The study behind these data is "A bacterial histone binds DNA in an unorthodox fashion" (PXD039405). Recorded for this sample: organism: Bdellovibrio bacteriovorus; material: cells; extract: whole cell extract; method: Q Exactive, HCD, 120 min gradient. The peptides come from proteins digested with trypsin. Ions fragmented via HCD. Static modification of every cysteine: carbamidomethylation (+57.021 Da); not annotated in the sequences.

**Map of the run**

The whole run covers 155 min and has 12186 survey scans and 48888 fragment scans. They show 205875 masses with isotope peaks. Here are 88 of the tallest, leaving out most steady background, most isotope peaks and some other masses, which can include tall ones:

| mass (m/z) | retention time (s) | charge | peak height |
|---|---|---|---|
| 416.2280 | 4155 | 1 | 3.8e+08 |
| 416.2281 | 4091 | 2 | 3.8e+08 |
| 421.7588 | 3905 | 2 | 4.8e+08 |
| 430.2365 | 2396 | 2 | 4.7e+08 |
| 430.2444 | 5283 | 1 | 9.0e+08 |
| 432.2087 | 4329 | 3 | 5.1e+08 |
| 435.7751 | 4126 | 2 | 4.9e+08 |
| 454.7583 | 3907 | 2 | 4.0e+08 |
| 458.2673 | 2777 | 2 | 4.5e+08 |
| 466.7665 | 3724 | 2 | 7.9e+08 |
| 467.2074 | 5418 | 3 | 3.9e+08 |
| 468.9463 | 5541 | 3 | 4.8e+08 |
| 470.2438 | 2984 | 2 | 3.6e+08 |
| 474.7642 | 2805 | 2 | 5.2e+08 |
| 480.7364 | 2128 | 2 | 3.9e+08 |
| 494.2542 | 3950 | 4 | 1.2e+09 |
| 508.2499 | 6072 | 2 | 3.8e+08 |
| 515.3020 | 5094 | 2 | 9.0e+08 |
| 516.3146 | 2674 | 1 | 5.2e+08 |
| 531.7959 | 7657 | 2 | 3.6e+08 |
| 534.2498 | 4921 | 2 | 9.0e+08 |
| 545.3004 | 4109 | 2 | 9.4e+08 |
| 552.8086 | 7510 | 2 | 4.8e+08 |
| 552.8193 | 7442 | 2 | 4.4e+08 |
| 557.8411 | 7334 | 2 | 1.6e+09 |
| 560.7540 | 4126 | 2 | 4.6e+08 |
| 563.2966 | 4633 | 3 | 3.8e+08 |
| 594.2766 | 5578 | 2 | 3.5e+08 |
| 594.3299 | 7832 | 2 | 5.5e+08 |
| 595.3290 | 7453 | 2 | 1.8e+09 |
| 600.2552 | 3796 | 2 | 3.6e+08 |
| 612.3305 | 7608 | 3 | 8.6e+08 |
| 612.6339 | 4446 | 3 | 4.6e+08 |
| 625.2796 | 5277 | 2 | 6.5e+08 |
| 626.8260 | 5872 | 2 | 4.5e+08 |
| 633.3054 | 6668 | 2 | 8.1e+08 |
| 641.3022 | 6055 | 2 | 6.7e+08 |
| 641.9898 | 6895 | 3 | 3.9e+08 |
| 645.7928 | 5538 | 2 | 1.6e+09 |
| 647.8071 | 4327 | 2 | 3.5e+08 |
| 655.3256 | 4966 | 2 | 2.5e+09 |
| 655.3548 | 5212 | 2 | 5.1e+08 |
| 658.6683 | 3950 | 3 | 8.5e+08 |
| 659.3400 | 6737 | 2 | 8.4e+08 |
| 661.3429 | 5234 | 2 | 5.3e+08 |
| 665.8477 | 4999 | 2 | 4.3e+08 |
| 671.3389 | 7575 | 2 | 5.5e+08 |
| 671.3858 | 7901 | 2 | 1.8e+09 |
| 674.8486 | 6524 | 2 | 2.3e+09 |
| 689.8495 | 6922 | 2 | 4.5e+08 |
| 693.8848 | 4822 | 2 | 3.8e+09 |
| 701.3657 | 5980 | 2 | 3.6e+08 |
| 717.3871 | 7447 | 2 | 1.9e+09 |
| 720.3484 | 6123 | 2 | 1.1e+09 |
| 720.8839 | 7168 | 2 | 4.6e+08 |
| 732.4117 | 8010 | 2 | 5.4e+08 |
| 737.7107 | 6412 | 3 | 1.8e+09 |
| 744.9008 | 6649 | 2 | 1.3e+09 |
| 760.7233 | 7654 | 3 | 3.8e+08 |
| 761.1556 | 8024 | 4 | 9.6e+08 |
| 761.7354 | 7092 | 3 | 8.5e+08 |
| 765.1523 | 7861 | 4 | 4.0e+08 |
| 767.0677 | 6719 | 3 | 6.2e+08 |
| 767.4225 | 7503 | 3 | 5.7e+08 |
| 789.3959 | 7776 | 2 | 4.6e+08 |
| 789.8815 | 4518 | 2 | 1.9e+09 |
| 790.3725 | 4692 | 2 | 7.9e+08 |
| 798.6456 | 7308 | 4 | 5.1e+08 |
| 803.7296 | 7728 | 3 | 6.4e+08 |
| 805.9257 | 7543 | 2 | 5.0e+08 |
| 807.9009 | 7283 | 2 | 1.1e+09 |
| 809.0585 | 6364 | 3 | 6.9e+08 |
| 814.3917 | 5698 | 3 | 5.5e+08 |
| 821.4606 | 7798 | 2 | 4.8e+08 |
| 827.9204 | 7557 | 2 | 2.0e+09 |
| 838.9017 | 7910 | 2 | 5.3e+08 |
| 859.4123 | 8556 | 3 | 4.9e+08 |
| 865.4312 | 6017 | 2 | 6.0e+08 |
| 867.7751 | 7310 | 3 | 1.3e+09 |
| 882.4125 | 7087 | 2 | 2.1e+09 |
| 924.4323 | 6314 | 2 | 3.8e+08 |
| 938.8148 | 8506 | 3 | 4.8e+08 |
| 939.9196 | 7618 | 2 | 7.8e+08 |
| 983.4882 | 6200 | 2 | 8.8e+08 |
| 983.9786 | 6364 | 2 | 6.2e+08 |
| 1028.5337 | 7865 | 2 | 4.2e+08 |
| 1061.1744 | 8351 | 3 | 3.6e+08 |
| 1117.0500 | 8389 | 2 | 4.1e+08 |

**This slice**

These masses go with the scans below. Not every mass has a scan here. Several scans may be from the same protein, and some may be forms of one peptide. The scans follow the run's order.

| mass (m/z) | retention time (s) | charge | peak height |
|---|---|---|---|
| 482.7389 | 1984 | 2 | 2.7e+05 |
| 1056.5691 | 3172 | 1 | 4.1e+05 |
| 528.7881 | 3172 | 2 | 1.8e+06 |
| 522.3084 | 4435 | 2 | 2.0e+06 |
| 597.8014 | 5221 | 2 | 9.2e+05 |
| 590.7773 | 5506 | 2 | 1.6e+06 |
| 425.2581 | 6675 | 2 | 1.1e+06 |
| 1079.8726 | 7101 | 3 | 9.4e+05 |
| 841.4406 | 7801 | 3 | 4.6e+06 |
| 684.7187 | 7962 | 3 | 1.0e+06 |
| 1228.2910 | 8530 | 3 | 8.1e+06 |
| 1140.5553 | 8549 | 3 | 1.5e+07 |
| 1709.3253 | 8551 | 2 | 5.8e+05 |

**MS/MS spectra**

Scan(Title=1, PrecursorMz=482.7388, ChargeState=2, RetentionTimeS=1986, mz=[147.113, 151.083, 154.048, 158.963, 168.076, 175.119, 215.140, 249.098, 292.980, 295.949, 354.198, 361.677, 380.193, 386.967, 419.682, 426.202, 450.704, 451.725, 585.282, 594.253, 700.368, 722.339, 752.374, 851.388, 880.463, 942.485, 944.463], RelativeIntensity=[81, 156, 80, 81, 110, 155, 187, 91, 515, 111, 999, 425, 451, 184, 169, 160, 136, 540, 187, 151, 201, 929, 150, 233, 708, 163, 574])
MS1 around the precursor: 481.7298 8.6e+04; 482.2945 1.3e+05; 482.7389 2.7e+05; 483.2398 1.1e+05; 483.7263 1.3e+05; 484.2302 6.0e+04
Call: no confident match

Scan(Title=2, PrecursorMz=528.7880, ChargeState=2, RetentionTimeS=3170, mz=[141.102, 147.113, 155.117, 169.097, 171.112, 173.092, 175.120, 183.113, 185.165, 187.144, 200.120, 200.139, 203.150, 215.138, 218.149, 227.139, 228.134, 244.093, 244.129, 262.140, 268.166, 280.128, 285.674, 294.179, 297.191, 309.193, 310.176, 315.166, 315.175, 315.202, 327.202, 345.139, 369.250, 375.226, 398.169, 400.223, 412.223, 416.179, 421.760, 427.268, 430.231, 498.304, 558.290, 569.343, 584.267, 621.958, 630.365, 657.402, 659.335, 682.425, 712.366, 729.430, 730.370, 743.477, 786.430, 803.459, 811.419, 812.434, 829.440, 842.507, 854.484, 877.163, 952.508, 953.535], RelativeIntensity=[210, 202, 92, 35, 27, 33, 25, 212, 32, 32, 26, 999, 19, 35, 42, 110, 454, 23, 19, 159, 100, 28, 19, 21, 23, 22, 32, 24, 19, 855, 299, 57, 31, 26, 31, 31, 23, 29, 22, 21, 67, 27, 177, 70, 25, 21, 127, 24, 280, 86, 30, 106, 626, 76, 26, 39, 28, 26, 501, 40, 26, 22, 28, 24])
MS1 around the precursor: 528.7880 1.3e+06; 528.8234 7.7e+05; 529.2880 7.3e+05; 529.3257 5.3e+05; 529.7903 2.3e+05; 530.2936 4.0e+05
Call: NLVATGADPAK
Match probability: 99%
Peak annotations: int PA-CO 141.102, y1 147.113, int PA 169.097, int VA 171.112, int AT 173.092, a2 200.139, y2 218.149, b2 228.134, int GAD 244.093, y3-H2O 297.191, b3-H2O 309.193, b3-NH3 310.176, y3 315.202, b3 327.202, int TGAD 345.139, y4-H2O 412.223, y4 430.231, y6 558.290, y7 659.335, y8-H2O 712.366, y8 730.370, y9 829.440

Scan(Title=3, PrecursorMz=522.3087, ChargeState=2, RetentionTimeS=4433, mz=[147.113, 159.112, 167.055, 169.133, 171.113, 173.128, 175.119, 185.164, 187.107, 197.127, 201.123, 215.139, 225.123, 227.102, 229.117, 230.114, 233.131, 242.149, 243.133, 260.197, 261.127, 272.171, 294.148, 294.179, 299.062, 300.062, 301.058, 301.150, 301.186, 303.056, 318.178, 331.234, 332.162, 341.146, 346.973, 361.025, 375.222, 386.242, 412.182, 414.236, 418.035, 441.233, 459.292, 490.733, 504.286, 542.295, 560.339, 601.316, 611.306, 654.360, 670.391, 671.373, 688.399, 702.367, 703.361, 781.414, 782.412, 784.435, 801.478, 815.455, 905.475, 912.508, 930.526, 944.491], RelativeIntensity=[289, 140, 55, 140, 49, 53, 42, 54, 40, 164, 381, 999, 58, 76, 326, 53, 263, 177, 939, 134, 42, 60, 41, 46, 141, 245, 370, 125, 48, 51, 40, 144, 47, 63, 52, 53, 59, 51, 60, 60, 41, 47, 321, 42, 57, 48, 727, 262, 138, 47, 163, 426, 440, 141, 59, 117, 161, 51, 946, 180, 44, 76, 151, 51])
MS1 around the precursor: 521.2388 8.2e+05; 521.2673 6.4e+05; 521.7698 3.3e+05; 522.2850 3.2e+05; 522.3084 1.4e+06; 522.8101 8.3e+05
Call: LEIQTGAALK
Match probability: 99%
Peak annotations: y1 147.113, a2 215.139, b2-H2O 225.123, int QT 230.114, int IQ 242.149, b2 243.133, y2 260.197, int TGAA 301.150, y3 331.234, y5 459.292, y6 560.339, y7-H2O 670.391, y7-NH3 671.373, y7 688.399, y8 801.478, y9-H2O 912.508, y9 930.526

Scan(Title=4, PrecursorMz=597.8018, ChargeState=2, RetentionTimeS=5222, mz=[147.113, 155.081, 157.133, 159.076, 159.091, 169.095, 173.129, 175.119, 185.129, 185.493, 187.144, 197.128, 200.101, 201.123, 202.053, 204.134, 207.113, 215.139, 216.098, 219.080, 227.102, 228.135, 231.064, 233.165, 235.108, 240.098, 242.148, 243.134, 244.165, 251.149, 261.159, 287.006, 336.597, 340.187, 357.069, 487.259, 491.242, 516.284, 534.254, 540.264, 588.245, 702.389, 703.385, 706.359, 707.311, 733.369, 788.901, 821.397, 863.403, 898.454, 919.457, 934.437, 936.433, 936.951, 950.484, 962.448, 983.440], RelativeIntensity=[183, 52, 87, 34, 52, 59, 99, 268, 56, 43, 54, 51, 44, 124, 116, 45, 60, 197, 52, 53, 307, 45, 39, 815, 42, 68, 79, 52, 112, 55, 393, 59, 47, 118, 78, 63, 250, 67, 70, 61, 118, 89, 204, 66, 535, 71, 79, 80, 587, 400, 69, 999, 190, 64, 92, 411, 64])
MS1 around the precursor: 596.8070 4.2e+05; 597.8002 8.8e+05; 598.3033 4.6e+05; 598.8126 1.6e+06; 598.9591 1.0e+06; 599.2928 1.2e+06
Call: FLAGVTDNMAR
Match probability: 98%
Peak annotations: int LA-CO 157.133, int VT-CO 173.129, y1 175.119, int LA 185.129, int VT 201.123, int AGV 228.135, a2 233.165, int LAG 242.148, b2 261.159, y4 491.242, y6 707.311, y8 863.403, y9 934.437

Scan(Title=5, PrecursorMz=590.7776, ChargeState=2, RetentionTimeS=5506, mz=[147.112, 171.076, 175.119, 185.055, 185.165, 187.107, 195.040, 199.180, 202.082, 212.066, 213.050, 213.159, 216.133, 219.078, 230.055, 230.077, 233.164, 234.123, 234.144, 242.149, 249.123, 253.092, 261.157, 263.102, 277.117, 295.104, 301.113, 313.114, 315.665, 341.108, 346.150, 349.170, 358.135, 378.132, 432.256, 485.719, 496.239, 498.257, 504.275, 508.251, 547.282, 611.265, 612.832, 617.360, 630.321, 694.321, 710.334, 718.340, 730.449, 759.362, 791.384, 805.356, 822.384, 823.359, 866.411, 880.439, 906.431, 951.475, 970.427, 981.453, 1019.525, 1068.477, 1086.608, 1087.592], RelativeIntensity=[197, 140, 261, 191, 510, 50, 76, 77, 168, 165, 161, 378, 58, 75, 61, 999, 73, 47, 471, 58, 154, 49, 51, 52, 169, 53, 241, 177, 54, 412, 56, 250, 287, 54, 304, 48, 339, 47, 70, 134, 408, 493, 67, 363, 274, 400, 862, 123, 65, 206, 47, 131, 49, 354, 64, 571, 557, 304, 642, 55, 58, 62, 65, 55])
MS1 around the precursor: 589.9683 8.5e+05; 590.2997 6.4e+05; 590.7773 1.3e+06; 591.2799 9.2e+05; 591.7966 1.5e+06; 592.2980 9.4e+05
Call: DNAGIVDFDSK
Match probability: 99%
Peak annotations: y1 147.112, int IV-CO 185.165, a2 202.082, b2-H2O 212.066, b2-NH3 213.050, int IV 213.159, y2-H2O 216.133, b2 230.077, y2 234.144, int AGI 242.149, int DF 263.102, b3 301.113, b4-NH3 341.108, y3 349.170, b4 358.135, y4 496.239, y5 611.265, y6 710.334, y8 880.439, y9 951.475

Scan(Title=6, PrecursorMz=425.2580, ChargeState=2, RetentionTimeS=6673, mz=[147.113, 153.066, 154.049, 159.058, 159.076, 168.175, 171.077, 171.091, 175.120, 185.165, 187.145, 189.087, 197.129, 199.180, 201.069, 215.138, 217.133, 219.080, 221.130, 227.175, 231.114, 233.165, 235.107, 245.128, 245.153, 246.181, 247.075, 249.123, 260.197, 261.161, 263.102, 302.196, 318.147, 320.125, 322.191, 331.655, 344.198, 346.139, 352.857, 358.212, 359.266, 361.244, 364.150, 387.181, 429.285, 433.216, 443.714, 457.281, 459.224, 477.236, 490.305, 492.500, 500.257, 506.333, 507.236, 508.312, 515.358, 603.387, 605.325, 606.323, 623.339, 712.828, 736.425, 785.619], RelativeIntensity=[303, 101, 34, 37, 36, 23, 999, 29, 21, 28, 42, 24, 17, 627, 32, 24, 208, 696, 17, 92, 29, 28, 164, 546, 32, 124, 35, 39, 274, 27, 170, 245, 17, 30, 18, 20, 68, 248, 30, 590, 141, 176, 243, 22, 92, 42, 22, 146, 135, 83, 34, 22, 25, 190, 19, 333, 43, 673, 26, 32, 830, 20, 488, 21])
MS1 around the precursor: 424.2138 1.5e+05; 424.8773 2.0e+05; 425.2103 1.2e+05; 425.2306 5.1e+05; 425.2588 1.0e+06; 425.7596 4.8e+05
Call: LLDFTLK
Match probability: 99%
Peak annotations: y1 147.113, a2 199.180, b2 227.175, y2 260.197, int DFT-H2O 346.139, y3 361.244, int DFT 364.150, int LDFT 477.236, y4-H2O 490.305, y4 508.312, y5-H2O 605.325, y5 623.339, y6 736.425

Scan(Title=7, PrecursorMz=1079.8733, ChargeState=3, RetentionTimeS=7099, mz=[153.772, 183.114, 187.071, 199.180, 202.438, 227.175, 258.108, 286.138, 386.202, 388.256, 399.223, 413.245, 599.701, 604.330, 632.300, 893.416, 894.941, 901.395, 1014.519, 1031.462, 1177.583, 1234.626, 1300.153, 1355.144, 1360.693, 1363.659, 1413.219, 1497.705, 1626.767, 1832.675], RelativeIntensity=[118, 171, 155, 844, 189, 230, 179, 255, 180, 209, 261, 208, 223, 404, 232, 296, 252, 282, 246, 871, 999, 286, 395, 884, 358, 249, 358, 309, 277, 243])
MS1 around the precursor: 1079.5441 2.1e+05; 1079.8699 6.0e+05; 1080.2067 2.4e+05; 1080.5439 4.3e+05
Call: LLGEVQENPVMSWQHQGATQNTALSELQK selected as M+1
Match probability: 85%
Could also be: other (15%)
Peak annotations: a2 199.180, b2 227.175, int GEV 286.138, y3 388.256, int LGEV 399.223, b4 413.245, y5 604.330, y21++ 1177.583, y22++ 1234.626, y13 1360.693

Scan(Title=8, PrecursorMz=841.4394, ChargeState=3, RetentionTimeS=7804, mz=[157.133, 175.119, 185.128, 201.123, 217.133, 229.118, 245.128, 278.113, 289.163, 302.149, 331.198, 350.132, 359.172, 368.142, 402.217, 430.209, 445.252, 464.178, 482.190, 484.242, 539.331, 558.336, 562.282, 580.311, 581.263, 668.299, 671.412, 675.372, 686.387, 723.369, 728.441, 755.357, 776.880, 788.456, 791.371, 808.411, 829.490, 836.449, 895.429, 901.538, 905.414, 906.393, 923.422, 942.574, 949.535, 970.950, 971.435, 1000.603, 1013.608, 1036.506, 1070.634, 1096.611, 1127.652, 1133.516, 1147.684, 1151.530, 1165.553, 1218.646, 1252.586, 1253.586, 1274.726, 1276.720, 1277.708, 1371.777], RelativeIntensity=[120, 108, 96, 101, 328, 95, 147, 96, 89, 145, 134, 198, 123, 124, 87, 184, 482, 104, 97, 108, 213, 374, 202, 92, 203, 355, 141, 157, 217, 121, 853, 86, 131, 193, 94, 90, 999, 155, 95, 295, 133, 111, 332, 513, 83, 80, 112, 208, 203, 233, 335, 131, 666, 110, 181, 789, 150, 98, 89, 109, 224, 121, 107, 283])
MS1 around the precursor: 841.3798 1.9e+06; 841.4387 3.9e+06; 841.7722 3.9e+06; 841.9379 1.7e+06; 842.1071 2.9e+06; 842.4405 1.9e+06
Call: VETHNSPSALDPFGGALTGILGVNR
Match probability: 95%
Peak annotations: int AL-CO 157.133, y1 175.119, int AL 185.128, a2 201.123, int PF-CO 217.133, b2 229.118, int PF 245.128, y2 289.163, int PFG 302.149, int PFGG 359.172, int PFGGA 430.209, y4 445.252, int PSALD 484.242, y5 558.336, b5 581.263, b6 668.299, y6 671.412, y14++ 686.387, y7 728.441, b15++ 755.357, y24+++ 808.411, y8 829.490, a9 895.429, b9-H2O 905.414, b9-NH3 906.393, b9 923.422, y9 942.574, y10 1013.608, b10 1036.506, y11 1070.634, y12 1127.652, b11-H2O 1133.516, b11 1151.530, y13 1274.726, y14 1371.777
Likely interfering peptide: YGGEEFVLLLSGSPSK (2+, m/z 841.94): b3 278.113, y3 331.198, y6 562.282, y7 675.372, y8 788.456, y9 901.538, y10 1000.603, y12 1276.720

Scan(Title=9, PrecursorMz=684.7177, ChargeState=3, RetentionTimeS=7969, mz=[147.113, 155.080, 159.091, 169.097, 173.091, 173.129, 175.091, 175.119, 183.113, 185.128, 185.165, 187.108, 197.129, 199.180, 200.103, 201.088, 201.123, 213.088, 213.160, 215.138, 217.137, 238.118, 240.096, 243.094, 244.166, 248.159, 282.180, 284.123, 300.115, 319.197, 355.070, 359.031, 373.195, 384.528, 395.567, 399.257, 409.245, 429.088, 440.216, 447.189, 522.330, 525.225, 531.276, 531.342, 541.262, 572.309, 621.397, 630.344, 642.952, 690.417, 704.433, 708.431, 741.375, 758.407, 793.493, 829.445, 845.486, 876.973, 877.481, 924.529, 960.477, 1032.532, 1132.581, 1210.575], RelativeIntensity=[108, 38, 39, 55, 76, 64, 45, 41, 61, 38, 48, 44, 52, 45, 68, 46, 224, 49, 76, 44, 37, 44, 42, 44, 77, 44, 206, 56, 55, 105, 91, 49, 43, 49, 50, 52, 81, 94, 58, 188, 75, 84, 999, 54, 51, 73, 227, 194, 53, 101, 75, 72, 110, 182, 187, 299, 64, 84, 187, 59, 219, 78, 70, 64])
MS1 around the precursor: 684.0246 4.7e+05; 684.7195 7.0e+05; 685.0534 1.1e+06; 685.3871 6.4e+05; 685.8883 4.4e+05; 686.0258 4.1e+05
Call: ISVPPTLLVTAMAQVPDATK
Match probability: 99%
Peak annotations: y1 147.113, int TA-H2O 155.080, int SV-H2O 169.097, int TA 173.091, a2 173.129, b2-H2O 183.113, int LV-CO 185.165, int SV 187.108, int VP 197.129, int AQ 200.103, b2 201.123, int PD 213.088, int LV 213.160, int TL 215.138, y2 248.159, b3-H2O 282.180, int PDA 284.123, y3 319.197, int PPTL 409.245, int QVPD 440.216, int PPTLL 522.330, y5 531.276, int PPTLLV 621.397, y6 630.344, b7-H2O 690.417, b7 708.431, y7-NH3 741.375, y7 758.407, y8 829.445, y17++ 876.973, y9 960.477, y11 1132.581

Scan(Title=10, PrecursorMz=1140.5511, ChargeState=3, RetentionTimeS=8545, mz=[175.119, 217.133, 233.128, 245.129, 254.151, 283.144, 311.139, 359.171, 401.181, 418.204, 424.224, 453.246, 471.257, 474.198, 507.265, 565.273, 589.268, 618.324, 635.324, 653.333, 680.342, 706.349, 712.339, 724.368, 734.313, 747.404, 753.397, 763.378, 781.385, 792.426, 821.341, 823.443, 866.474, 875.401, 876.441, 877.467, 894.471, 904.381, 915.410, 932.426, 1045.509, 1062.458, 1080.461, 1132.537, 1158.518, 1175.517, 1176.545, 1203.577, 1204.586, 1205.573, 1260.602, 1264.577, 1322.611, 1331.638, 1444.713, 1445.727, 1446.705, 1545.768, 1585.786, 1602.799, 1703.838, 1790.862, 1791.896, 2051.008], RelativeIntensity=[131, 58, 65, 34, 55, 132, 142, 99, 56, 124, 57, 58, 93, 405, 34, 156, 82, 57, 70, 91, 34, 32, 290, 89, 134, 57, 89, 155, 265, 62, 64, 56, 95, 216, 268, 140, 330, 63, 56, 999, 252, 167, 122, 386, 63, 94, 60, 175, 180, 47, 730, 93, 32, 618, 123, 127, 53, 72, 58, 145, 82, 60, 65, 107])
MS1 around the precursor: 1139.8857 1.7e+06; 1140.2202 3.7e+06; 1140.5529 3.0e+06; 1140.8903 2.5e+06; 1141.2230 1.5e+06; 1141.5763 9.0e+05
Call: FYLTGAAGIPFNDPYSTGTIAGASLGYFFNER selected as M+2
Match probability: 70%
Could also be: FYLTGAAGIPFN(deam)DPYSTGTIAGASLGYFFNER selected as M+1 (25%)
A deamidated peptide is hard to tell from a heavier isotope of the unmodified one.
Peak annotations (best match): y1 175.119, int PF-CO 217.133, int PF 245.129, y4++ 283.144, b2 311.139, int PFN 359.171, y3-NH3 401.181, y3 418.204, b3 424.224, int PFND 474.198, b4-H2O 507.265, y4 565.273, b6-H2O 635.324, b6 653.333, b7-H2O 706.349, y5 712.339, b7 724.368, int PFNDPY 734.313, a8 753.397, b8-H2O 763.378, b8 781.385, a9 866.474, y6 875.401, b9 894.471, y7-NH3 915.410, y7 932.426, y8 1045.509, y9 1132.537, y10 1203.577, y10 iso1 1204.586, y11 1260.602, y12 1331.638, y13 1444.713, y13 iso1 1445.727, b14-H2O 1446.705, y14 1545.768, y15 1602.799, y16 1703.838, y17 1790.862, y19 2051.008

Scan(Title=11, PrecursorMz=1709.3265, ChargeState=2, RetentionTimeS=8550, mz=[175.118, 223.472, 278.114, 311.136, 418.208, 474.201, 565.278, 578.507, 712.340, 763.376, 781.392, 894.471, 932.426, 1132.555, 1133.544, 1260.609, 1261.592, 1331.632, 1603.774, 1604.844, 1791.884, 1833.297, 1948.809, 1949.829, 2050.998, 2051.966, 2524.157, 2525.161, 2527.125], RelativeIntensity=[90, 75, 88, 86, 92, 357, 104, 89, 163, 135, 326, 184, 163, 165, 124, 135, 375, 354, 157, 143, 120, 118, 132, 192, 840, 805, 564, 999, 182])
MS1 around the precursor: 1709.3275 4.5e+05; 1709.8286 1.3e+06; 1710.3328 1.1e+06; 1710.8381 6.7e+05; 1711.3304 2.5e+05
Call: FYLTGAAGIPFNDPYSTGTIAGASLGYFFNER
Match probability: 90%
Peak annotations: y1 175.118, b2 311.136, y3 418.208, int PFND 474.201, y4 565.278, y5 712.340, b8-H2O 763.376, b8 781.392, b9 894.471, y7 932.426, y9 1132.555, y11 1260.609, y12 1331.632, y19 2050.998, y23 2524.157, y23 iso1 2525.161

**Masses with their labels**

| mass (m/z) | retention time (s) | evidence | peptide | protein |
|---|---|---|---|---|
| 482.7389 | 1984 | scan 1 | unlabelled | - |
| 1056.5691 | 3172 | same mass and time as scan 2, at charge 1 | NLVATGADPAK | purL |
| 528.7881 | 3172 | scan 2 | NLVATGADPAK | purL |
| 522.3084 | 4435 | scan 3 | LEIQTGAALK | purL |
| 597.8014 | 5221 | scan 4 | FLAGVTDNMAR | purL |
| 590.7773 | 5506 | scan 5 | DNAGIVDFDSK | purL |
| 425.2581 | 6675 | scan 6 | LLDFTLK | purL |
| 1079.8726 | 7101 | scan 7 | LLGEVQENPVMSWQHQGATQNTALSELQK selected as M+1 | purL |
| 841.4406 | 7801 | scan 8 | VETHNSPSALDPFGGALTGILGVNR | purL |
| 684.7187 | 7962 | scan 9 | ISVPPTLLVTAMAQVPDATK | purL |
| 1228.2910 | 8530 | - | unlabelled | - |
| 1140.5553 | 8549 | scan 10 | FYLTGAAGIPFNDPYSTGTIAGASLGYFFNER selected as M+2 (uncertain) | Outer membrane protein beta-barrel domain-containing protein (Q6MMZ4) |
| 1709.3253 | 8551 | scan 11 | FYLTGAAGIPFNDPYSTGTIAGASLGYFFNER | Outer membrane protein beta-barrel domain-containing protein (Q6MMZ4) |

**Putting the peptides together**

- Scans 2, 3, 4, 5, 6, 7, 8 and 9: 8 peptides of Phosphoribosylformylglycinamidine synthase subunit PurL (purL, Q6MIZ0). These scans cover residues 86-96, 153-162, 303-313, 320-344, 494-500, 740-750, 819-838 and 969-997 of its 1009 residues.